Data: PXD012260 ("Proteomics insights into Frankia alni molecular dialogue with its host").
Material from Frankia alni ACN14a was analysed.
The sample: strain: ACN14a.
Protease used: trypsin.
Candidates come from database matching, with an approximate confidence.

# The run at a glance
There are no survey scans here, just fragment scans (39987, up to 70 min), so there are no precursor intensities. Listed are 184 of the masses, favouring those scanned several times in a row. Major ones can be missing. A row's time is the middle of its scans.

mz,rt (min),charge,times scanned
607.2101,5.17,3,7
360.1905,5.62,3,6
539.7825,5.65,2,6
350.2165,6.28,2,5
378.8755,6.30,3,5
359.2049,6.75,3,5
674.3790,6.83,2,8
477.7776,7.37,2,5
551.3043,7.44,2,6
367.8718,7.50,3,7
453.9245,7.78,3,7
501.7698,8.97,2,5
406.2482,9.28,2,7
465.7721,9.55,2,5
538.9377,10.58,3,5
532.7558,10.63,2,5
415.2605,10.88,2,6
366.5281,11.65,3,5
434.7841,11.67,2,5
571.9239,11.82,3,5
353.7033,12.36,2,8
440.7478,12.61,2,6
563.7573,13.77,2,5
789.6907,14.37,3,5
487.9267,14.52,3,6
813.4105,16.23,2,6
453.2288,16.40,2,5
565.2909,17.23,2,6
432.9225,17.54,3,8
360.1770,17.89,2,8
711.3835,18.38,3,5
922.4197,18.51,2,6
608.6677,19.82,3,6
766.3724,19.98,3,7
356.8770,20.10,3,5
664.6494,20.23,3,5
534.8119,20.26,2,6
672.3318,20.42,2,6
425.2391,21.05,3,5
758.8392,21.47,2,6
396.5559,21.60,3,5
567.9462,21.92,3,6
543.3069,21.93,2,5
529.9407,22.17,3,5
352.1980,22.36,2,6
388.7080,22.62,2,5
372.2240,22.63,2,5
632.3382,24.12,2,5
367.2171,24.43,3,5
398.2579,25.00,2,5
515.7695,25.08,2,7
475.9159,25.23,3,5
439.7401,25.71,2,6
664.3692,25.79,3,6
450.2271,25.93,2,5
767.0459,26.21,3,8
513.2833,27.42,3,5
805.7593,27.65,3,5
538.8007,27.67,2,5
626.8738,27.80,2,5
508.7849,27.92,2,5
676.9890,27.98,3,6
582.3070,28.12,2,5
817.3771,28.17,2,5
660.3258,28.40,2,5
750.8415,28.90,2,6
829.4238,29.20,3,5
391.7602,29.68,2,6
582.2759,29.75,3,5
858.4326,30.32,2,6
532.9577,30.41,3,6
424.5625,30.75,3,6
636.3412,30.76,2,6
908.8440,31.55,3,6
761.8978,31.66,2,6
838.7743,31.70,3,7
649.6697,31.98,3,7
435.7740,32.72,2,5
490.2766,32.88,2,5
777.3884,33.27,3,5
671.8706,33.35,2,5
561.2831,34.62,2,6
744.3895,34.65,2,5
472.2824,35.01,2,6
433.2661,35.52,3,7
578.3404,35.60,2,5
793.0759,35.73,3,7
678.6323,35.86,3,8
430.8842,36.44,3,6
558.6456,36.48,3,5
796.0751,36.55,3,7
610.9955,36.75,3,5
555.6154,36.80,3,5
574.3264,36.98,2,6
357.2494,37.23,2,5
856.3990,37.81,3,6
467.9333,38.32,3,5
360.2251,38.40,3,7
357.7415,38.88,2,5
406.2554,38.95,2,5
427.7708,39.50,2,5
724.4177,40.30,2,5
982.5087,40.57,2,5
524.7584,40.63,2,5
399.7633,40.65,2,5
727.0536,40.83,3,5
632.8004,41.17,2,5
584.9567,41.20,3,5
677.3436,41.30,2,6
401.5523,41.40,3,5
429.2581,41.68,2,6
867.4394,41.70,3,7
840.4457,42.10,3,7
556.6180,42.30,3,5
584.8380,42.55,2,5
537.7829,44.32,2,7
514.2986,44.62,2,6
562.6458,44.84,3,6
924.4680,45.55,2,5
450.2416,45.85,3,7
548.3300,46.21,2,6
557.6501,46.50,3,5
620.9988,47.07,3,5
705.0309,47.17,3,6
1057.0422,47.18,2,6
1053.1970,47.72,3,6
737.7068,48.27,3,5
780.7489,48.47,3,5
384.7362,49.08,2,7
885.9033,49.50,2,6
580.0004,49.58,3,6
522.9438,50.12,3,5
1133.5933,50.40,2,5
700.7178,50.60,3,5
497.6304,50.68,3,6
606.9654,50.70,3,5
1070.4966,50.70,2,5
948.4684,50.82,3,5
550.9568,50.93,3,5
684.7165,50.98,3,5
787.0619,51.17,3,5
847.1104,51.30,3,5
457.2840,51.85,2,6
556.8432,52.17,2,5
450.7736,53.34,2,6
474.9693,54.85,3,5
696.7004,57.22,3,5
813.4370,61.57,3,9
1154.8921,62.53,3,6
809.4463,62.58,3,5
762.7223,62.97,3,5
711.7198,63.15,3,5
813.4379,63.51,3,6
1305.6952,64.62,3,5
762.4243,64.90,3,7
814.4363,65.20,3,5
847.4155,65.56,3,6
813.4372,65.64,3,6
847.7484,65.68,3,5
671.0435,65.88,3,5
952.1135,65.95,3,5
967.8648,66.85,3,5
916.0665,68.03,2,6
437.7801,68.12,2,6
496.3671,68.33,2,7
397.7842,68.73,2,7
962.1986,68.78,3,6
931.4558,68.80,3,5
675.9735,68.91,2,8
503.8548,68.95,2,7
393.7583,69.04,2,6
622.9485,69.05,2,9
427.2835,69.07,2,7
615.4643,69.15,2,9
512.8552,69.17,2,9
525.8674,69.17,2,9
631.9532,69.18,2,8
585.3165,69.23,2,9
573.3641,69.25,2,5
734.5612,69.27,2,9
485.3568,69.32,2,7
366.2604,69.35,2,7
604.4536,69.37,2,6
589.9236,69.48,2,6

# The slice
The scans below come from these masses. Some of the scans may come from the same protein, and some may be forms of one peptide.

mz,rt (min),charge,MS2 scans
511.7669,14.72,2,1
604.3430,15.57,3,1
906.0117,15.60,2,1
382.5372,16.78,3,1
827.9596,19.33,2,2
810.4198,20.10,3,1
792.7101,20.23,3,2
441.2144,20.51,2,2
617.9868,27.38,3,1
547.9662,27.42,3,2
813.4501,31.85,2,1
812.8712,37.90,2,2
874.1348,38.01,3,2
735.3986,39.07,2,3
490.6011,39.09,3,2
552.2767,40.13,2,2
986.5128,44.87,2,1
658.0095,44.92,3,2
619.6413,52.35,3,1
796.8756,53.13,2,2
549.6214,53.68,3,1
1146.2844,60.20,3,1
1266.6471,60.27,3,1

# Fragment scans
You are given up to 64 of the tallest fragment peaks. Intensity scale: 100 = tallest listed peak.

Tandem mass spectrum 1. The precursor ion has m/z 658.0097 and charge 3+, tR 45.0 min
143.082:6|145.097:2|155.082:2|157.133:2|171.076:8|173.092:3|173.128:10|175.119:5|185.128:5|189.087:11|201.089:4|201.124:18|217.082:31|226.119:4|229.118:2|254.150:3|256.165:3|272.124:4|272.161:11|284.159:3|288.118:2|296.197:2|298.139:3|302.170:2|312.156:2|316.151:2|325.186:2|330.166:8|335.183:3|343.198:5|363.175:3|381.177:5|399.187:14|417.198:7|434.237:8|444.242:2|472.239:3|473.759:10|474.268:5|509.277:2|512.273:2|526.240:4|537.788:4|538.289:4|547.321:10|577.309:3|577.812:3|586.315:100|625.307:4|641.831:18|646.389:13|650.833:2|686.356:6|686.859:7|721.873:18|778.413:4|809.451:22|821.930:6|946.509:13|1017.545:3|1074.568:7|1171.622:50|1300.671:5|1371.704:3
Peptide: TDISLAAEPGAHYVLASTR (near certain, 99%)
Protein: MPN domain-containing protein (FRAAL1498, Q0RQM0)
What each peak is: 143.082 (AA internal); 155.082 (PG internal); 157.133 (LA-CO internal); 173.128 (IS-CO internal); 175.119 (y1+); 185.128 (LA internal); 189.087 (a2+); 201.124 (IS internal); 217.082 (b2+); 226.119 (PGA internal); 229.118 (DI internal); 254.150 (SLA-H2O internal); 256.165 (LAA internal); 272.124 (AAE internal); 272.161 (SLA internal); 298.139 (AEP internal); 302.170 (a3+); 312.156 (b3-H2O+); 316.151 (DIS internal); 330.166 (b3+); 343.198 (SLAA internal); 363.175 (PGAH internal); 399.187 (b4-H2O+); 417.198 (b4+); 434.237 (y4+); 473.759 (y8++); 509.277 (y9++); 512.273 (b5-H2O+); 526.240 (PGAHY internal); 537.788 (y10++); 538.289 (y10++ iso1); 547.321 (y5+); 577.309 (y11-H2O++); 577.812 (y11-H2O++ iso1); 586.315 (y11++); 625.307 (PGAHYV internal); 641.831 (y12-H2O++); 646.389 (y6+); 650.833 (y12++); 686.356 (y13++); 686.859 (y13++ iso1); 721.873 (y14++); 778.413 (y15++); 809.451 (y7+); 821.930 (y16++); 946.509 (y8+); 1017.545 (y9+); 1074.568 (y10+); 1171.622 (y11+); 1300.671 (y12+); 1371.704 (y13+)

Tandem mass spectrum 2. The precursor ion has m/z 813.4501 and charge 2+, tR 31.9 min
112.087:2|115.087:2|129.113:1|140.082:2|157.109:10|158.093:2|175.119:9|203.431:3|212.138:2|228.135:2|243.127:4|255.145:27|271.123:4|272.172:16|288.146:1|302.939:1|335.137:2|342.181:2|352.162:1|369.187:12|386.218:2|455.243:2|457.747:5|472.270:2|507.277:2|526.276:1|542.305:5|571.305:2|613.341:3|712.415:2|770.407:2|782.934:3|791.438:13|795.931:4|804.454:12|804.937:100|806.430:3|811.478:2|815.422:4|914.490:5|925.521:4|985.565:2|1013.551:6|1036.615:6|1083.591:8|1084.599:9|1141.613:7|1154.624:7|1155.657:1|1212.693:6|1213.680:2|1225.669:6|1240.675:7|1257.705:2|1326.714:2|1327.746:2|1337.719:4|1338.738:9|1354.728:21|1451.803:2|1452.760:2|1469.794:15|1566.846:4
Peptide: RMLAAGTNVVAGVNPR (near certain, 99%)
Protein: Succinate--CoA ligase [ADP-forming] subunit alpha (sucD, Q0RRJ9)
What each peak is: 112.087 (immonium R-NH3); 129.113 (a1+); 157.109 (y1-H2O+); 158.093 (y1-NH3+); 175.119 (y1+); 228.135 (VAG internal); 255.145 (y2-NH3+); 271.123 (b2-NH3+); 272.172 (y2+); 288.146 (b2+); 369.187 (y3-NH3+); 386.218 (y3+); 455.243 (b4-NH3+); 457.747 (b9++); 472.270 (b4+); 507.277 (b10++); 526.276 (b5-NH3+); 542.305 (y5+); 571.305 (b12++); 613.341 (y6+); 712.415 (y7+); 804.454 (p-H2O++); 804.937 (p-NH3++); 811.478 (y8+); 815.422 (b8+); 914.490 (b9+); 925.521 (y9+); 985.565 (a10+); 1013.551 (b10+); 1083.591 (y11+); 1084.599 (b11+); 1141.613 (b12+); 1154.624 (y12+); 1212.693 (a13+); 1225.669 (y13+); 1240.675 (b13+); 1337.719 (b14-NH3+); 1338.738 (y14+); 1354.728 (b14+); 1451.803 (b15+); 1452.760 (y15-NH3+); 1469.794 (y15+)

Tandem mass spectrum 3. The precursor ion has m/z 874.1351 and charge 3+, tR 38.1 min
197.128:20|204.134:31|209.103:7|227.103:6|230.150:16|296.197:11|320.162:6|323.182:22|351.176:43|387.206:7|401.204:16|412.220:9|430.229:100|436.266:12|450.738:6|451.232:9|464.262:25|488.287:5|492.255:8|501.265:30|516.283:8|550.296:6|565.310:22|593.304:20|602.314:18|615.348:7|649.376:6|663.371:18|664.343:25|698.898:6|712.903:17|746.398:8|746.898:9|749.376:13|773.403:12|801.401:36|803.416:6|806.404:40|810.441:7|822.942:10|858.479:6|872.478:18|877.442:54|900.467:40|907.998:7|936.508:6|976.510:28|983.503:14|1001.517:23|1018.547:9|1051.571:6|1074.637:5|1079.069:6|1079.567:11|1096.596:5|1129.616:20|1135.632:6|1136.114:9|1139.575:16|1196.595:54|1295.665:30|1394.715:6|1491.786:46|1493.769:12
Peptide: AAAHIEAHVTKPVVGYVAGFTAPEGK (near certain, 99%)
Protein: Succinate--CoA ligase [ADP-forming] subunit alpha (sucD, Q0RRJ9)
What each peak is: 197.128 (PV internal); 204.134 (y2+); 209.103 (AH internal); 227.103 (PE internal); 230.150 (TK internal); 296.197 (PVV internal); 320.162 (VGY internal); 323.182 (a4+); 351.176 (b4+); 401.204 (b8++); 412.220 (y4-H2O+); 430.229 (y4+); 436.266 (a5+); 450.738 (b9++); 451.232 (AHIE internal); 464.262 (b5+); 492.255 (b10-H2O++); 501.265 (y5+); 516.283 (PVVGY internal); 565.310 (b11++); 593.304 (b6+); 602.314 (y6+); 615.348 (PVVGYV internal); 663.371 (b13++); 664.343 (b7+); 712.903 (b14++); 746.398 (y15++); 746.898 (y15++ iso1); 749.376 (y7+); 773.403 (a8+); 801.401 (b8+); 806.404 (y8+); 810.441 (y16++); 822.942 (b16++); 872.478 (b17++); 877.442 (y9+); 900.467 (b9+); 907.998 (b18++); 936.508 (b19++); 976.510 (y10+); 983.503 (b10-H2O+); 1001.517 (b10+); 1051.571 (b21-H2O++); 1079.069 (y21++); 1079.567 (y21++ iso1); 1129.616 (b11+); 1139.575 (y11+); 1196.595 (y12+); 1295.665 (y13+); 1491.786 (y15+)

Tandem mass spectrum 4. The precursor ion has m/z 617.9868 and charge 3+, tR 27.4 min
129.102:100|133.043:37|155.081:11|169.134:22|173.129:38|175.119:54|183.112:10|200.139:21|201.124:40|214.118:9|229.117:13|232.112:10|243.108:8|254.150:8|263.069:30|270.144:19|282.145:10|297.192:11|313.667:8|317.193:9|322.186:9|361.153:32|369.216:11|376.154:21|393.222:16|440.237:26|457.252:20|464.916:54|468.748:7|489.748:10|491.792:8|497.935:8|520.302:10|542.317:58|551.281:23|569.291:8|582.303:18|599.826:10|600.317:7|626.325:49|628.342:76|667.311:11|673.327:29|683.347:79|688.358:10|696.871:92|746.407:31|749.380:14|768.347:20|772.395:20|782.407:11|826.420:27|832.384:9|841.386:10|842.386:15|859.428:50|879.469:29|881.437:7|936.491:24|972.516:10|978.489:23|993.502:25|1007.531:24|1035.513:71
Peptide: SLC[Carbamidomethyl]VHGDTPGAVEVVRR (near certain, 99%)
Protein: 5-oxoprolinase subunit A (pxpA, Q0RG42)
What each peak is: 133.043 (immonium C(cam)); 173.129 (a2+); 175.119 (y1+); 183.112 (b2-H2O+); 201.124 (b2+); 361.153 (b3+); 491.792 (y9++); 542.317 (y10++); 551.281 (y15+++); 599.826 (y11++); 628.342 (y12++); 688.358 (y13-NH3++); 696.871 (y13++); 746.407 (y14++); 826.420 (y15++)
Likely also present: AKGPLTETFDR (2+, m/z 617.82): 200.139 (b2+); 768.347 (y6+); 881.437 (y7+); 978.489 (y8+); 1035.513 (y9+)

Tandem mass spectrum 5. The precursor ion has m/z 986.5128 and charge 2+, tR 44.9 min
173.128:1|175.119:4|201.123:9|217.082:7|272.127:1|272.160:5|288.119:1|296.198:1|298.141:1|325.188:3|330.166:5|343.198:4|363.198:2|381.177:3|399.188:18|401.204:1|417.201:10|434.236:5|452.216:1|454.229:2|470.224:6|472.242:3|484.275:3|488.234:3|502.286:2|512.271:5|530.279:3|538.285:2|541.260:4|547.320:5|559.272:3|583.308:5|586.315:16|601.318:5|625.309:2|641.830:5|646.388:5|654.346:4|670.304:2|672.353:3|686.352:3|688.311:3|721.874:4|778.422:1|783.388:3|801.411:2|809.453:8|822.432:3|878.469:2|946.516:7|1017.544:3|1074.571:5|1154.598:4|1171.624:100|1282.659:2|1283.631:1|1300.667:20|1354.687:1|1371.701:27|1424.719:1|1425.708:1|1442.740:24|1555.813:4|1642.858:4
Same neutral mass as scan 1, in a different charge state and at about the same time. The peaks in common include that scan's y10+, y11+, y11++, y12+, y13+, y13++, y14++ and y15++.
Peptide: TDISLAAEPGAHYVLASTR (near certain, 99%)
Protein: MPN domain-containing protein (FRAAL1498, Q0RQM0)
What each peak is: 173.128 (IS-CO internal); 175.119 (y1+); 201.123 (IS internal); 217.082 (b2+); 272.127 (AAE internal); 272.160 (SLA internal); 298.141 (AEP internal); 330.166 (b3+); 343.198 (SLAA internal); 363.198 (y3+); 399.188 (b4-H2O+); 417.201 (b4+); 434.236 (y4+); 502.286 (a5+); 512.271 (b5-H2O+); 530.279 (b5+); 547.320 (y5+); 583.308 (b6-H2O+); 586.315 (y11++); 601.318 (b6+); 625.309 (PGAHYV internal); 641.830 (y12-H2O++); 646.388 (y6+); 654.346 (b7-H2O+); 672.353 (b7+); 686.352 (y13++); 721.874 (y14++); 778.422 (y15++); 783.388 (b8-H2O+); 809.453 (y7+); 878.469 (y17++); 946.516 (y8+); 1017.544 (y9+); 1074.571 (y10+); 1154.598 (y11-NH3+); 1171.624 (y11+); 1282.659 (y12-H2O+); 1283.631 (y12-NH3+); 1300.667 (y12+); 1354.687 (y13-NH3+); 1371.701 (y13+); 1424.719 (y14-H2O+); 1425.708 (b14+); 1442.740 (y14+); 1555.813 (y15+); 1642.858 (y16+)

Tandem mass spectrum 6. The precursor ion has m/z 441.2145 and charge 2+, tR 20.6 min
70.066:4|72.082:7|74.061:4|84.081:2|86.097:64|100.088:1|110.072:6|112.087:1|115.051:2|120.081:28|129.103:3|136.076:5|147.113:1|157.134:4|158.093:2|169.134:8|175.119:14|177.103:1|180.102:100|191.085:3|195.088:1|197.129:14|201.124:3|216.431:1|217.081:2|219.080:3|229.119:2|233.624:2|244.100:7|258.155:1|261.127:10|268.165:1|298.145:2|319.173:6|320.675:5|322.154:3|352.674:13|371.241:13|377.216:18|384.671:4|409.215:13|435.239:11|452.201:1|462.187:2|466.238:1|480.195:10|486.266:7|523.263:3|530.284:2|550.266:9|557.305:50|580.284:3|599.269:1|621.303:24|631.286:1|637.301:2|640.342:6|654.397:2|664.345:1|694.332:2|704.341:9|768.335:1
Peptide: LM[Oxidation]ADIM[Oxidation]R (near certain, 99%)
Protein: Succinate--CoA ligase [ADP-forming] subunit alpha (sucD, Q0RRJ9)
What each peak is: 86.097 (immonium L/I); 112.087 (immonium R-NH3); 158.093 (y1-NH3+); 175.119 (y1+); 197.129 (b2-CH4SO+); 258.155 (y2-CH4SO+); 261.127 (b2+); 268.165 (b3-CH4SO+); 322.154 (y2+); 352.674 (y6-CH4SO++); 371.241 (y3-CH4SO+); 384.671 (y6++); 409.215 (p-CH4SO++); 435.239 (y3+); 486.266 (y4-CH4SO+); 550.266 (y4+); 557.305 (y5-CH4SO+); 621.303 (y5+); 704.341 (y6-CH4SO+); 768.335 (y6+)
Likely also present: HGGGGGGFGGGGFGSR (3+, m/z 440.87): 195.088 (b2+); 319.173 (y3+); 466.238 (y4+); 480.195 (b7+); 523.263 (y5+); 580.284 (y6+); 637.301 (y7+)

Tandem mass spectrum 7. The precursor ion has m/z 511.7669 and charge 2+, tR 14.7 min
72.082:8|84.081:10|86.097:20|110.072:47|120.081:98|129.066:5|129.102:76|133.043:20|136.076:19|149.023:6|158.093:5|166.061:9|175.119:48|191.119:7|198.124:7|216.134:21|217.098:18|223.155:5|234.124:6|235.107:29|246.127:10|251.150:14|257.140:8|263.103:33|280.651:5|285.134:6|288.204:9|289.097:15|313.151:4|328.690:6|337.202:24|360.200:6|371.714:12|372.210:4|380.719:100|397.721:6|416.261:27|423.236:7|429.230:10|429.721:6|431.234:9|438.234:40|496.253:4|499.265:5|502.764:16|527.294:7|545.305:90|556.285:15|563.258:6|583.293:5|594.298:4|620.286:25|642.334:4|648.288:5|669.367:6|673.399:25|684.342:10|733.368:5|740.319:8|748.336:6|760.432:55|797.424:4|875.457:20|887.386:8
Peptide: FDSKEQLR (near certain, 99%)
Protein: MPN domain-containing protein (FRAAL1498, Q0RQM0)
What each peak is: 84.081 (immonium K-NH3); 86.097 (immonium L/I); 120.081 (immonium F); 158.093 (y1-NH3+); 175.119 (y1+); 198.124 (SK-H2O internal); 216.134 (SK internal); 235.107 (a2+); 263.103 (b2+); 288.204 (y2+); 328.690 (y5-NH3++); 337.202 (y5++); 371.714 (y6-H2O++); 372.210 (y6-NH3++); 380.719 (y6++); 416.261 (y3+); 429.230 (y7-H2O++); 429.721 (y7-NH3++); 438.234 (y7++); 502.764 (p-H2O++); 527.294 (y4-H2O+); 545.305 (y4+); 673.399 (y5+); 760.432 (y6+); 875.457 (y7+)

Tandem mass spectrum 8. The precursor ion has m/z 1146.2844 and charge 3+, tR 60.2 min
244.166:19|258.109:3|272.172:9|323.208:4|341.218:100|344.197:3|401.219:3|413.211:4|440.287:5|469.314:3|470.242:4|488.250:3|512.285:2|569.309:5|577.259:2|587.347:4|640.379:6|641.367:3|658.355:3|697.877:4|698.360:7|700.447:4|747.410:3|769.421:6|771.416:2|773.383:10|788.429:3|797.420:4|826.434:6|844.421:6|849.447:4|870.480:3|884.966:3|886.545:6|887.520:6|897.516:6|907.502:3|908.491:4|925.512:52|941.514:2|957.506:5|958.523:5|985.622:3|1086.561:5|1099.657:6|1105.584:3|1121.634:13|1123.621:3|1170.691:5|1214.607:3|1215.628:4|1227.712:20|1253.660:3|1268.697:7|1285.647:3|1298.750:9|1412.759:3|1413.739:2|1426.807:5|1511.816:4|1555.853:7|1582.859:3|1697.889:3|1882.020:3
Peptide: KVGQQVEGVPVFGSVADAIEQAGANVSVIFVPPK (near certain, 99%)
Protein: Succinate--CoA ligase [ADP-forming] subunit alpha (sucD, Q0RRJ9)
What each peak is: 244.166 (y2+); 258.109 (EQ internal); 323.208 (y3-H2O+); 341.218 (y3+); 344.197 (PVF internal); 401.219 (PVFG internal); 440.287 (y4+); 488.250 (PVFGS internal); 640.379 (b6+); 641.367 (y13-NH3++); 697.877 (b14-H2O++); 700.447 (y6+); 747.410 (b15-H2O++); 769.421 (b7+); 849.447 (b17++); 884.966 (b18++); 886.545 (y8+); 897.516 (a9+); 907.502 (b9-H2O+); 908.491 (b9-NH3+); 925.512 (b9+); 941.514 (b19++); 1099.657 (y10+); 1105.584 (b22++); 1121.634 (b11+); 1170.691 (y11+); 1227.712 (y12+); 1268.697 (b12+); 1298.750 (y13+); 1412.759 (b14+); 1426.807 (y14+); 1511.816 (b15+); 1555.853 (y15+); 1582.859 (b16+); 1697.889 (b17+); 1882.020 (b19+)

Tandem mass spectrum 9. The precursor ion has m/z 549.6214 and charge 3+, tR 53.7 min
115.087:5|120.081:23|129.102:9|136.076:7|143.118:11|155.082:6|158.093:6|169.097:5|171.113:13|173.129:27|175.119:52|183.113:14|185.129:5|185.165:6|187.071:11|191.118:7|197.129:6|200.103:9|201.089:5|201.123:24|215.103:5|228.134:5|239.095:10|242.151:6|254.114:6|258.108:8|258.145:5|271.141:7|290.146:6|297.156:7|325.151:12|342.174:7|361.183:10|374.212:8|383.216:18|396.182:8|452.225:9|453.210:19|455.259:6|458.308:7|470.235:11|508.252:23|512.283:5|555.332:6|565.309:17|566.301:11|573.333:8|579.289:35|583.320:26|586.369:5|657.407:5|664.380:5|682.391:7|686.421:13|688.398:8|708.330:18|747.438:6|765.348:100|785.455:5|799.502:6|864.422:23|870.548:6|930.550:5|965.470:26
Peptide: QAAAAGLVTVGEAFADR (near certain, 99%)
Protein: 5-oxoprolinase subunit A (pxpA, Q0RG42)
What each peak is: 120.081 (immonium F); 143.118 (GL-CO internal); 158.093 (y1-NH3+); 171.113 (GL internal); 173.129 (VT-CO internal); 175.119 (y1+); 183.113 (VT-H2O internal); 187.071 (GE internal); 200.103 (b2+); 201.089 (EA internal); 201.123 (VT internal); 242.151 (AGL internal); 254.114 (b3-NH3+); 258.108 (GEA internal); 258.145 (TVG internal); 271.141 (b3+); 290.146 (y2+); 325.151 (b4-NH3+); 342.174 (b4+); 361.183 (y3+); 452.225 (b6-H2O+); 453.210 (b6-NH3+); 470.235 (b6+); 508.252 (y4+); 565.309 (b7-H2O+); 579.289 (y5+); 583.320 (b7+); 664.380 (b8-H2O+); 682.391 (b8+); 708.330 (y6+); 765.348 (y7+); 864.422 (y8+); 965.470 (y9+)

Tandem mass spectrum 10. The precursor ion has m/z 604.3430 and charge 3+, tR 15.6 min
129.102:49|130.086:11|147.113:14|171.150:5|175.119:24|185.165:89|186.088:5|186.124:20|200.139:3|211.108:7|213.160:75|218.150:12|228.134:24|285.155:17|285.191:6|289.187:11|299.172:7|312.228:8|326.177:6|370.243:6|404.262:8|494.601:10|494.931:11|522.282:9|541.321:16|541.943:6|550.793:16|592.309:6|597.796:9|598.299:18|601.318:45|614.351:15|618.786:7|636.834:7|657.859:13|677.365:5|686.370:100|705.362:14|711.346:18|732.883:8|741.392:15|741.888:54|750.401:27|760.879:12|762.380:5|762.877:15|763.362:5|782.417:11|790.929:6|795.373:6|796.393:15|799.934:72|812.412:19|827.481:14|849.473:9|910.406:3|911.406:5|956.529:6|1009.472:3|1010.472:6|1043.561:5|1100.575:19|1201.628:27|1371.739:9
Peptide: IVVQGITGSEGTKHTKR (near certain, 99%)
Protein: Succinate--CoA ligase [ADP-forming] subunit alpha (sucD, Q0RRJ9)
What each peak is: 175.119 (y1+); 185.165 (a2+); 186.088 (QG internal); 200.139 (VQ-CO internal); 213.160 (b2+); 228.134 (VQ internal); 285.155 (VQG internal); 299.172 (QGI internal); 312.228 (b3+); 404.262 (y3+); 522.282 (y9++); 541.321 (y4+); 550.793 (y10++); 592.309 (y11-H2O++); 601.318 (y11++); 657.859 (y12++); 677.365 (y13-H2O++); 686.370 (y13++); 741.392 (y14-H2O++); 741.888 (y14-NH3++); 750.401 (y14++); 790.929 (y15-H2O++); 799.934 (y15++); 827.481 (y7+); 849.473 (y16++); 956.529 (y8+); 1043.561 (y9+); 1100.575 (y10+); 1201.628 (y11+); 1371.739 (y13+)

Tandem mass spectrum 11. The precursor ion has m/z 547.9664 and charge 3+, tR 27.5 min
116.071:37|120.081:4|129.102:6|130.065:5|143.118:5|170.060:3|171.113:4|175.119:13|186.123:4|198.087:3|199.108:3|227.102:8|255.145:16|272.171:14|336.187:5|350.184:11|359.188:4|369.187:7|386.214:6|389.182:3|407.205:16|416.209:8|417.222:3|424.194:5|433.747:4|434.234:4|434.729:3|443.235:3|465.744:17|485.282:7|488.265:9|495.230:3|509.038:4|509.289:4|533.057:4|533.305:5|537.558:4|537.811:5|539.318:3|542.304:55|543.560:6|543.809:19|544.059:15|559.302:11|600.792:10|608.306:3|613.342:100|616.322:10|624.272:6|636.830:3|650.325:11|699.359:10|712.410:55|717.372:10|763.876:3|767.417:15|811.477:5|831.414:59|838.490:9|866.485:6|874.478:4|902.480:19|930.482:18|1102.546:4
Against scan 2, this peptide measures about 15.99 Da heavier. The peaks in common include scan 2's y1+, y2+, y3+, y5+, y6+, y7+ and y8+. Moved by the same mass, divided by the ion's charge: scan 2's b4+ to 488.265, b8+ to 831.414, b9+ to 930.482, b9++ to 465.744.
Peptide: RM[Oxidation]LAAGTNVVAGVNPR (near certain, 99%)
Protein: Succinate--CoA ligase [ADP-forming] subunit alpha (sucD, Q0RRJ9)
What each peak is: 143.118 (VA-CO internal); 171.113 (VA internal); 175.119 (y1+); 255.145 (y2-NH3+); 272.171 (y2+); 350.184 (b7-H2O++); 359.188 (b7++); 369.187 (y3-NH3+); 386.214 (y3+); 407.205 (b8-H2O++); 416.209 (b8++); 465.744 (b9++); 485.282 (y4+); 488.265 (b4+); 542.304 (y5+); 559.302 (b5+); 613.342 (y6+); 616.322 (b6+); 699.359 (b7-H2O+); 712.410 (y7+); 717.372 (b7+); 767.417 (b8-CH4SO+); 811.477 (y8+); 831.414 (b8+); 866.485 (b9-CH4SO+); 930.482 (b9+)

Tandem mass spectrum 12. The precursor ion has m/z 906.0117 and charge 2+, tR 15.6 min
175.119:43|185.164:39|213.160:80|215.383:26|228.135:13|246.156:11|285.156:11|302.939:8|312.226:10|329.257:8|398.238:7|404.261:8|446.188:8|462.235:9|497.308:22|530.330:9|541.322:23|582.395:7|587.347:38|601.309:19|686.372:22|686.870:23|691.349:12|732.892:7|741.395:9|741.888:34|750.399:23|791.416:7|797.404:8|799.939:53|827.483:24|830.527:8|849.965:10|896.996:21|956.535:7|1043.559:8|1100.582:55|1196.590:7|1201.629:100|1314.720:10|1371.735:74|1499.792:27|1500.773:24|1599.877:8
Same neutral mass as scan 10, at another charge and at about the same time. The peaks in common include scan 10's y9+, y10+, y11+, y11++, y13+, y13++, y14++ and y15++.
Peptide: IVVQGITGSEGTKHTKR (near certain, 99%)
Protein: Succinate--CoA ligase [ADP-forming] subunit alpha (sucD, Q0RRJ9)
What each peak is: 175.119 (y1+); 185.164 (a2+); 213.160 (b2+); 228.135 (VQ internal); 285.156 (VQG internal); 312.226 (b3+); 398.238 (VQGI internal); 404.261 (y3+); 497.308 (b5+); 541.322 (y4+); 601.309 (y11++); 686.372 (y13++); 686.870 (y13++ iso1); 741.395 (y14-H2O++); 741.888 (y14-NH3++); 750.399 (y14++); 791.416 (y15-NH3++); 799.939 (y15++); 827.483 (y7+); 896.996 (p-H2O++); 956.535 (y8+); 1043.559 (y9+); 1100.582 (y10+); 1201.629 (y11+); 1314.720 (y12+); 1371.735 (y13+); 1499.792 (y14+)

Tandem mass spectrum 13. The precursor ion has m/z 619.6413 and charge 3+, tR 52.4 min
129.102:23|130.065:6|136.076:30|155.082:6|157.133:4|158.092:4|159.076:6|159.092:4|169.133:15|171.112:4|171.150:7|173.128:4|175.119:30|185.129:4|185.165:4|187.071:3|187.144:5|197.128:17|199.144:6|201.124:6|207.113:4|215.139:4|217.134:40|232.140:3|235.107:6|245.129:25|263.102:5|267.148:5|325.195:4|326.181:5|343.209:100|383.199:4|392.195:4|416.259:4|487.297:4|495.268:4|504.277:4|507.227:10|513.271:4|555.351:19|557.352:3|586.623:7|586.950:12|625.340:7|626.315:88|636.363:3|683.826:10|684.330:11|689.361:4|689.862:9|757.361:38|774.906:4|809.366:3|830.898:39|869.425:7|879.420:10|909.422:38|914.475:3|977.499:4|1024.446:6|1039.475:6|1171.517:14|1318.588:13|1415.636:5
Peptide: VPFFDPERPGAWDPAR (near certain, 99%)
Protein: ATP synthase protein I (FRAAL5940, Q0RDA5)
What each peak is: 155.082 (PG internal); 158.092 (y1-NH3+); 159.092 (immonium W); 169.133 (a2+); 175.119 (y1+); 197.128 (b2+); 217.134 (PF-CO internal); 235.107 (FD-CO internal); 245.129 (PF internal); 263.102 (FD internal); 343.209 (y3+); 392.195 (PFF internal); 507.227 (PFFD internal); 513.271 (y9++); 626.315 (y11++); 683.826 (y12++); 684.330 (y12++ iso1); 757.361 (y13++); 830.898 (y14++); 869.425 (y8+); 879.420 (y15++)

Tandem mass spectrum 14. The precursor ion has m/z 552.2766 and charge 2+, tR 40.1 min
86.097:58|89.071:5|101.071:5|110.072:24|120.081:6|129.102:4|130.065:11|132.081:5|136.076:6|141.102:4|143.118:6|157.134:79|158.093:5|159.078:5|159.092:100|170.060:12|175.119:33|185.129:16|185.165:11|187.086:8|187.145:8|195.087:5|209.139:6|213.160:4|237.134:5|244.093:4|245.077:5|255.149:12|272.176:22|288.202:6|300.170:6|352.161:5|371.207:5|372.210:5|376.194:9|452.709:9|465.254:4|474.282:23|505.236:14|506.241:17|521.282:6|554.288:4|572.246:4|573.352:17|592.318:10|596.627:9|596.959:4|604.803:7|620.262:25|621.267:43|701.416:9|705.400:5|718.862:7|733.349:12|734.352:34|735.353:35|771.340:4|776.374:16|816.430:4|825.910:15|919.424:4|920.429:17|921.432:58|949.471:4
Peptide: AIWLDENSR (near certain, 99%)
Protein: Succinate--CoA ligase [ADP-forming] subunit alpha (sucD, Q0RRJ9)
What each peak is: 86.097 (immonium L/I); 157.134 (a2+); 158.093 (y1-NH3+); 159.092 (immonium W); 175.119 (y1+); 185.129 (b2+); 371.207 (b3+); 376.194 (y3+); 505.236 (y4+); 620.262 (y5+); 733.349 (y6+); 919.424 (y7+)

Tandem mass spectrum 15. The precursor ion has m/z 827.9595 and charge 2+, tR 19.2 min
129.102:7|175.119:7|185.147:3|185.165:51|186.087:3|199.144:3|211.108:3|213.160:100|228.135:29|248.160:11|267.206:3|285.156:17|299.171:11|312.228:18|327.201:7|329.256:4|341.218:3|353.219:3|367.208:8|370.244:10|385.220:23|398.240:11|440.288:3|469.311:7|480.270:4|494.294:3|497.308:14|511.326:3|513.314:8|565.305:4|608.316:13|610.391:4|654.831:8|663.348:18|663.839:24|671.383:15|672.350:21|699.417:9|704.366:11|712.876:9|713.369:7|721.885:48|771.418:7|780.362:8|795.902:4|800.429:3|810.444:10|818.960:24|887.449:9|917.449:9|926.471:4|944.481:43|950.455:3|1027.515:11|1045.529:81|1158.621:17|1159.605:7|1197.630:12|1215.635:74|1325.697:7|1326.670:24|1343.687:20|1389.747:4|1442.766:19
Compared with scan 10, the neutral mass is about 156.10 Da lighter. The peaks in common include scan 10's b2+ and b3+. Moved by the same mass: that scan's y3+ to 248.160 (y2+ here), y4+ to 385.220 (y3+ here), y7+ to 671.383 (y6+ here), y8+ to 800.429 (y7+ here), y10+ to 944.481 (y9+ here).
Peptide: IVVQGITGSEGTKHTK (near certain, 99%)
Protein: Succinate--CoA ligase [ADP-forming] subunit alpha (sucD, Q0RRJ9)
What each peak is: 129.102 (y1-H2O+); 185.165 (a2+); 186.087 (QG internal); 199.144 (VV internal); 213.160 (b2+); 228.135 (VQ internal); 248.160 (y2+); 285.156 (VQG internal); 299.171 (QGI internal); 312.228 (b3+); 327.201 (VVQ internal); 367.208 (y3-H2O+); 385.220 (y3+); 398.240 (VQGI internal); 440.288 (b4+); 469.311 (a5+); 497.308 (b5+); 513.314 (y4+); 608.316 (y12++); 610.391 (b6+); 663.348 (y13-H2O++); 663.839 (y13-NH3++); 671.383 (y6+); 672.350 (y13++); 712.876 (y14-H2O++); 713.369 (y14-NH3++); 721.885 (y14++); 771.418 (y15++); 800.429 (y7+); 818.960 (p-H2O++); 926.471 (y9-H2O+); 944.481 (y9+); 1027.515 (y10-H2O+); 1045.529 (y10+); 1158.621 (y11+); 1197.630 (y12-H2O+); 1215.635 (y12+); 1326.670 (y13-NH3+); 1343.687 (y13+); 1389.747 (b14-H2O+); 1442.766 (y14+)

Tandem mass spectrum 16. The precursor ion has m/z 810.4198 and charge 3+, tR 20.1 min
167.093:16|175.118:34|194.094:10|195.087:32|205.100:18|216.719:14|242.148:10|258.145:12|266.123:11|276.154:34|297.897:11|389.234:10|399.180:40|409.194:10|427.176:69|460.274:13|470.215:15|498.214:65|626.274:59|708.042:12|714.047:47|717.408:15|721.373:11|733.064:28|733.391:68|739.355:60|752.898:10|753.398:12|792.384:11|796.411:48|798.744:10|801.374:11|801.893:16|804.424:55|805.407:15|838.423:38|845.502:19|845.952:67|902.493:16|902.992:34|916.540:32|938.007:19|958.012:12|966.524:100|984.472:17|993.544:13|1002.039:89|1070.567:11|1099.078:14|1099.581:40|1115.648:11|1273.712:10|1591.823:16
Peptide: TMGHAGAIVSGSSGTAQAKKEALEK (near certain, 99%)
Protein: Succinate--CoA ligase [ADP-forming] subunit alpha (sucD, Q0RRJ9)
What each peak is: 167.093 (GH-CO internal); 195.087 (GH internal); 205.100 (a2+); 242.148 (GAI internal); 258.145 (y2-H2O+); 266.123 (GHA internal); 276.154 (y2+); 389.234 (y3+); 399.180 (a4+); 427.176 (b4+); 460.274 (y4+); 470.215 (a5+); 498.214 (b5+); 626.274 (b7+); 714.047 (y22+++); 717.408 (y6+); 739.355 (b8+); 752.898 (y15++); 753.398 (y15++ iso1); 796.411 (y16++); 804.424 (p-H2O+++); 838.423 (b9+); 845.502 (y7+); 845.952 (y17++); 902.493 (y18++); 916.540 (y8+); 938.007 (y19++); 958.012 (y20-NH3++); 966.524 (y20++); 993.544 (y21-NH3++); 1002.039 (y21++); 1070.567 (y22++); 1099.078 (y23++); 1115.648 (y10+); 1273.712 (y12+); 1591.823 (y16+)

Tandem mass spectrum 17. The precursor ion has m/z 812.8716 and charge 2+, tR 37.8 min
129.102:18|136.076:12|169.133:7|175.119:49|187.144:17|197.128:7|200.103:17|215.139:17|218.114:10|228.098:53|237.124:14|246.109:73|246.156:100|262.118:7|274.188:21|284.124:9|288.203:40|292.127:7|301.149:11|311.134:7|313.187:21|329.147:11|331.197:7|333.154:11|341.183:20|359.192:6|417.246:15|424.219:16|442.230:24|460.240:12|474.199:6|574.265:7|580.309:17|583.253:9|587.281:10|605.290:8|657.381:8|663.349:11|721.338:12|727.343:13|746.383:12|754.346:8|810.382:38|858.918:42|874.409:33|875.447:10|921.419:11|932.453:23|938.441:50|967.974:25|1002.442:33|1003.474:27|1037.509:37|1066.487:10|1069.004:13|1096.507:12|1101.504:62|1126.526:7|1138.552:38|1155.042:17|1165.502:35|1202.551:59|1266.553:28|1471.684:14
Peptide: SGTLTYQM[Oxidation]M[Oxidation]YELR (near certain, 99%)
Protein: Succinate--CoA ligase [ADP-forming] subunit alpha (sucD, Q0RRJ9)
What each peak is: 136.076 (immonium Y); 175.119 (y1+); 218.114 (a3+); 228.098 (b3-H2O+); 246.109 (b3+); 288.203 (y2+); 331.197 (a4+); 341.183 (b4-H2O+); 359.192 (b4+); 417.246 (y3+); 442.230 (b5-H2O+); 460.240 (b5+); 580.309 (y4+); 583.253 (y8++); 605.290 (b6-H2O+); 663.349 (y5-CH4SO+); 727.343 (y5+); 810.382 (y6-CH4SO+); 938.441 (y7-CH4SO+); 1002.442 (y7+); 1101.504 (y8-CH4SO+); 1165.502 (y8+); 1202.551 (y9-CH4SO+); 1266.553 (y9+)

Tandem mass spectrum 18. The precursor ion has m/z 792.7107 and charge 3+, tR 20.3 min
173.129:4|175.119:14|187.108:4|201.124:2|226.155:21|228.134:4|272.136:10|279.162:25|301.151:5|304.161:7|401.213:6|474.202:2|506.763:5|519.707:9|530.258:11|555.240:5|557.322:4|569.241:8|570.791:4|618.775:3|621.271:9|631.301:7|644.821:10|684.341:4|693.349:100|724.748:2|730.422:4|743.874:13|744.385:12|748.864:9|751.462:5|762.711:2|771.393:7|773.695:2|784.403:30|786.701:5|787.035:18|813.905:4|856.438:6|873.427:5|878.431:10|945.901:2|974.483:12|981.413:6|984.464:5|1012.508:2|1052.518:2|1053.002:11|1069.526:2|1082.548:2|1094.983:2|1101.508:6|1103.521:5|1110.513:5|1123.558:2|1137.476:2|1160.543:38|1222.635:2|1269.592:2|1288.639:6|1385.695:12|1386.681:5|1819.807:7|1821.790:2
Peptide: RDHPDEAC[Carbamidomethyl]GVVAGPVGSDRPER (near certain, 99%)
Protein: MPN domain-containing protein (FRAAL1498, Q0RQM0)
What each peak is: 175.119 (y1+); 228.134 (VAG internal); 272.136 (b2+); 279.162 (y4++); 304.161 (y2+); 401.213 (y3+); 506.763 (y9++); 519.707 (b9++); 557.322 (y4+); 569.241 (b10++); 570.791 (y11++); 618.775 (b11++); 621.271 (b5+); 786.701 (p-H2O+++); 787.035 (p-NH3+++); 813.905 (y16++); 878.431 (y17++); 984.464 (y19++); 1012.508 (y9+); 1052.518 (y10-NH3+); 1053.002 (y20++); 1069.526 (y10+); 1101.508 (b21++); 1110.513 (y21++); 1123.558 (y11-NH3+); 1137.476 (b10+); 1819.807 (b18+)
Likely also present: VTPKGETELTPEER (2+, m/z 793.41): 201.124 (b2+); 530.258 (y4+); 631.301 (y5+); 744.385 (y6+); 873.427 (y7+); 974.483 (y8+); 1103.521 (y9+); 1160.543 (y10+); 1288.639 (y11+); 1385.695 (y12+)

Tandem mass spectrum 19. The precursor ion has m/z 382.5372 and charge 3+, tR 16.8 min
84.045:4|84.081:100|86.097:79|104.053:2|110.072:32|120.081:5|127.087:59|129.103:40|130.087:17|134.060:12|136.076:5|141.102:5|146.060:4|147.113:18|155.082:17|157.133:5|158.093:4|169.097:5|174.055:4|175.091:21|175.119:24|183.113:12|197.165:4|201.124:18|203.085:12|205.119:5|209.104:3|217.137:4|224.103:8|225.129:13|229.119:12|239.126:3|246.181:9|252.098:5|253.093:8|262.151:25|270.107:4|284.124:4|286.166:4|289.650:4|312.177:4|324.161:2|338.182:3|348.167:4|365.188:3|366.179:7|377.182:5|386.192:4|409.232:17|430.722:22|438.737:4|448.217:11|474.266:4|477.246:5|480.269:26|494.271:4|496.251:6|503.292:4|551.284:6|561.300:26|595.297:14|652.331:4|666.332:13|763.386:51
Peptide: unknown
Seems to contain ions of: LDGPPADAPHR (3+, m/z 382.53): 175.119 (y1+); 229.119 (b2+); 312.177 (y2+); 409.232 (y3+); 480.269 (y4+); 551.284 (b6+); 595.297 (y5+); 666.332 (y6+); 763.386 (y7+)

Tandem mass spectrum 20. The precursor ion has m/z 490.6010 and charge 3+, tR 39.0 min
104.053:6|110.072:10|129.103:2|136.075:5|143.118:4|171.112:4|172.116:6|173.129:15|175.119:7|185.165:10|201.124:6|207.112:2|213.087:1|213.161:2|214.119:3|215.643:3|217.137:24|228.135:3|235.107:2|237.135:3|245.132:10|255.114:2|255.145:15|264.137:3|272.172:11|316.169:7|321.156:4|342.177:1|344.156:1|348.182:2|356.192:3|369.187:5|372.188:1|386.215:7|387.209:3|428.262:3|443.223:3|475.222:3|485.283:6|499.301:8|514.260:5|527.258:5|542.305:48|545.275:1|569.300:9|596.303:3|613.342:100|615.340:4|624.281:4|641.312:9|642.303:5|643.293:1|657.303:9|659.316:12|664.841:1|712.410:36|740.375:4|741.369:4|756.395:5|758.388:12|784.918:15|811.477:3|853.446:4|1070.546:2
Relative to scan 2, this peptide measures about 156.10 Da lighter. Shared peaks include scan 2's y1+, y2+, y3+, y5+, y6+, y7+ and y8+. Moved by the same mass: that scan's b4+ to 316.169 (b3+ here), b8+ to 659.316 (b7+ here), b9+ to 758.388 (b8+ here).
Peptide: MLAAGTNVVAGVNPR (near certain, 99%)
Protein: Succinate--CoA ligase [ADP-forming] subunit alpha (sucD, Q0RRJ9)
What each peak is: 104.053 (immonium M); 143.118 (VA-CO internal); 171.112 (VA internal); 175.119 (y1+); 214.119 (NV internal); 217.137 (a2+); 228.135 (VAG internal); 245.132 (b2+); 255.145 (y2-NH3+); 272.172 (y2+); 316.169 (b3+); 342.177 (AGVN internal); 344.156 (AGTN internal); 369.187 (y3-NH3+); 372.188 (GTNV internal); 386.215 (y3+); 387.209 (b4+); 485.283 (y4+); 542.305 (y5+); 545.275 (b6+); 569.300 (y12-NH3++); 613.342 (y6+); 641.312 (b7-H2O+); 659.316 (b7+); 712.410 (y7+); 740.375 (b8-H2O+); 758.388 (b8+); 811.477 (y8+)

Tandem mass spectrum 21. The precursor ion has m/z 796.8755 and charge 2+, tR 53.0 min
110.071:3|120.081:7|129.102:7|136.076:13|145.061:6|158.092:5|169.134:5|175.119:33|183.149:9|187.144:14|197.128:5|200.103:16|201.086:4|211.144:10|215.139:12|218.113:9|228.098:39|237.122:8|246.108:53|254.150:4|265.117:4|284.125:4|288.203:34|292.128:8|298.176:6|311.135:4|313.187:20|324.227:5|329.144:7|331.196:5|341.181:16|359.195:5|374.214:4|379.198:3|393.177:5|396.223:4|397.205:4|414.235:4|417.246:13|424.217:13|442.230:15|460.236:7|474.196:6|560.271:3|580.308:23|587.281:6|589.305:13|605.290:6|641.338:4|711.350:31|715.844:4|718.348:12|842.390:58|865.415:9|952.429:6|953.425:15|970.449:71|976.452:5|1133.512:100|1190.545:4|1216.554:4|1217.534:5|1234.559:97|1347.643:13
Against scan 17, the neutral mass is about 31.99 Da lighter. Shared peaks include scan 17's b3+, b4+, b5+, y1+, y2+, y3+ and y4+. Shifted by that mass: that scan's y7+ to 970.449, y8+ to 1133.512, y9+ to 1234.559.
Peptide: SGTLTYQMMYELR (near certain, 99%)
Protein: Succinate--CoA ligase [ADP-forming] subunit alpha (sucD, Q0RRJ9)
What each peak is: 136.076 (immonium Y); 145.061 (b2+); 158.092 (y1-NH3+); 175.119 (y1+); 187.144 (TL-CO internal); 197.128 (TL-H2O internal); 215.139 (TL internal); 218.113 (a3+); 228.098 (b3-H2O+); 237.122 (TY-CO internal); 246.108 (b3+); 265.117 (TY internal); 288.203 (y2+); 292.128 (YQ internal); 331.196 (a4+); 341.181 (b4-H2O+); 359.195 (b4+); 393.177 (TYQ internal); 417.246 (y3+); 442.230 (b5-H2O+); 460.236 (b5+); 580.308 (y4+); 605.290 (b6-H2O+); 711.350 (y5+); 715.844 (y11-H2O++); 842.390 (y6+); 952.429 (y7-H2O+); 953.425 (y7-NH3+); 970.449 (y7+); 1133.512 (y8+); 1216.554 (y9-H2O+); 1217.534 (y9-NH3+); 1234.559 (y9+); 1347.643 (y10+)

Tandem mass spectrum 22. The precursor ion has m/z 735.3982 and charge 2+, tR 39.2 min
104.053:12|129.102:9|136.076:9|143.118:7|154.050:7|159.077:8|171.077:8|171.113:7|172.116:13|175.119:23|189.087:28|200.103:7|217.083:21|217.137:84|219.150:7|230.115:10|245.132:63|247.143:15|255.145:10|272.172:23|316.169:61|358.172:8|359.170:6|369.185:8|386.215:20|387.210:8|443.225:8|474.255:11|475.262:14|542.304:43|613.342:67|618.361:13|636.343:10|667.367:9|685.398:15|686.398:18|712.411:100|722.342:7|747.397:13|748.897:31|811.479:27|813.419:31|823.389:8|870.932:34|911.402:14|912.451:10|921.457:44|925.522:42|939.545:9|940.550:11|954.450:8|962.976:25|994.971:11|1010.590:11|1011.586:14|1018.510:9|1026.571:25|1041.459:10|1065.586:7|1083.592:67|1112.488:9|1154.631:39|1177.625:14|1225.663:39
Same neutral mass as scan 20, at another charge and at about the same time. Shared peaks include scan 20's b4+, y1+, y2+, y3+, y5+, y6+, y7+ and y8+.
Peptide: MLAAGTNVVAGVNPR (near certain, 99%)
Protein: Succinate--CoA ligase [ADP-forming] subunit alpha (sucD, Q0RRJ9)
What each peak is: 104.053 (immonium M); 143.118 (VA-CO internal); 159.077 (GT internal); 171.113 (VA internal); 175.119 (y1+); 200.103 (AAG internal); 217.137 (a2+); 230.115 (AGT internal); 245.132 (b2+); 255.145 (y2-NH3+); 272.172 (y2+); 316.169 (b3+); 369.185 (y3-NH3+); 386.215 (y3+); 387.210 (b4+); 542.304 (y5+); 613.342 (y6+); 712.411 (y7+); 811.479 (y8+); 925.522 (y9+); 1026.571 (y10+); 1065.586 (y11-H2O+); 1083.592 (y11+); 1154.631 (y12+); 1225.663 (y13+)

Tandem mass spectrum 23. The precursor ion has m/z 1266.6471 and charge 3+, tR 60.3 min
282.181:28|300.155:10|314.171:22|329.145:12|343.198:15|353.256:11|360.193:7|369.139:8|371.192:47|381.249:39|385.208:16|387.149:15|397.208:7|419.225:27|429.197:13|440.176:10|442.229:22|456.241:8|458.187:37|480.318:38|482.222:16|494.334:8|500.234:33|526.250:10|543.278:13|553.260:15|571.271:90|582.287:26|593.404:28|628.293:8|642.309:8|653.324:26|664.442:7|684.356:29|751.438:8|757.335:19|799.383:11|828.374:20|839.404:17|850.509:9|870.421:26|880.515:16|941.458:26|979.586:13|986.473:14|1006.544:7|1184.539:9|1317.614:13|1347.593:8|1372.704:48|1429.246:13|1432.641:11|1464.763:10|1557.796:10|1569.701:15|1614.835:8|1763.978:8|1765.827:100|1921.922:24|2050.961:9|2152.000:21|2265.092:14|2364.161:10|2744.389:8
Peptide: DAAIEAIDAAIPLAVVITEGVPVHDTTEFWAYGQSK (near certain, 98%)
Protein: Succinate--CoA ligase [ADP-forming] subunit alpha (sucD, Q0RRJ9)
What each peak is: 282.181 (AIP internal); 300.155 (AID internal); 314.171 (AIE internal); 343.198 (a4+); 371.192 (b4+); 381.249 (PLAV internal); 385.208 (AAIE internal); 419.225 (y4+); 429.197 (EAID internal); 480.318 (PLAVV internal); 482.222 (b5-H2O+); 500.234 (b5+); 543.278 (a6+); 553.260 (b6-H2O+); 571.271 (b6+); 582.287 (y5+); 593.404 (PLAVVI internal); 653.324 (y6+); 684.356 (b7+); 799.383 (b8+); 839.404 (y7+); 870.421 (b9+); 941.458 (b10+); 986.473 (y8+); 1317.614 (y11+); 1372.704 (y25++); 1429.246 (y26++); 1432.641 (y12+); 1464.763 (y27++); 1557.796 (y29++); 1569.701 (y13+); 1765.827 (y15+); 1921.922 (y17+); 2050.961 (y18+); 2152.000 (y19+); 2265.092 (y20+); 2364.161 (y21+); 2744.389 (y25+)

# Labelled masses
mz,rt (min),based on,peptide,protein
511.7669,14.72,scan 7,FDSKEQLR,MPN domain-containing protein (Q0RQM0)
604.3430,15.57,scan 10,IVVQGITGSEGTKHTKR,sucD
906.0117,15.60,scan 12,IVVQGITGSEGTKHTKR,sucD
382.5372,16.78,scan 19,unknown,-
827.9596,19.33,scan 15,IVVQGITGSEGTKHTK,sucD
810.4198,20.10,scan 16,TMGHAGAIVSGSSGTAQAKKEALEK,sucD
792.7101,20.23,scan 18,RDHPDEAC[Carbamidomethyl]GVVAGPVGSDRPER,MPN domain-containing protein (Q0RQM0)
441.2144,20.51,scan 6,LM[Oxidation]ADIM[Oxidation]R,sucD
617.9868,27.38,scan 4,SLC[Carbamidomethyl]VHGDTPGAVEVVRR,pxpA
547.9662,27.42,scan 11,RM[Oxidation]LAAGTNVVAGVNPR,sucD
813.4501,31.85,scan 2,RMLAAGTNVVAGVNPR,sucD
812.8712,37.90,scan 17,SGTLTYQM[Oxidation]M[Oxidation]YELR,sucD
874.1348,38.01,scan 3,AAAHIEAHVTKPVVGYVAGFTAPEGK,sucD
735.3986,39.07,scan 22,MLAAGTNVVAGVNPR,sucD
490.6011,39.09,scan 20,MLAAGTNVVAGVNPR,sucD
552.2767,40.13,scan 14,AIWLDENSR,sucD
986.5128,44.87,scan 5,TDISLAAEPGAHYVLASTR,MPN domain-containing protein (Q0RQM0)
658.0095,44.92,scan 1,TDISLAAEPGAHYVLASTR,MPN domain-containing protein (Q0RQM0)
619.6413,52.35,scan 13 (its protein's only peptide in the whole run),VPFFDPERPGAWDPAR,ATP synthase protein I (Q0RDA5) (rests on one peptide)
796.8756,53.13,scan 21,SGTLTYQMMYELR,sucD
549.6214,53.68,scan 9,QAAAAGLVTVGEAFADR,pxpA
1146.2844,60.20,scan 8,KVGQQVEGVPVFGSVADAIEQAGANVSVIFVPPK,sucD
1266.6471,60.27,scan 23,DAAIEAIDAAIPLAVVITEGVPVHDTTEFWAYGQSK,sucD

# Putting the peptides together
- Scans 1, 5, 7 and 18: 3 peptides of MPN domain-containing protein (FRAAL1498, Q0RQM0). These scans cover residues 18-39, 55-62 and 91-109 of its 134 residues.
- Scans 2, 3, 6, 8, 10, 11, 12, 14, 15, 16, 17, 20, 21, 22 and 23: 11 peptides of Succinate--CoA ligase [ADP-forming] subunit alpha (sucD, Q0RRJ9). These scans cover residues 2-76, 80-115, 155-167, 217-267 and 282-288 of its 290 residues.
- Scans 4 and 9: 2 peptides of 5-oxoprolinase subunit A (pxpA, Q0RG42). These scans cover residues 165-181 and 232-248 of its 264 residues.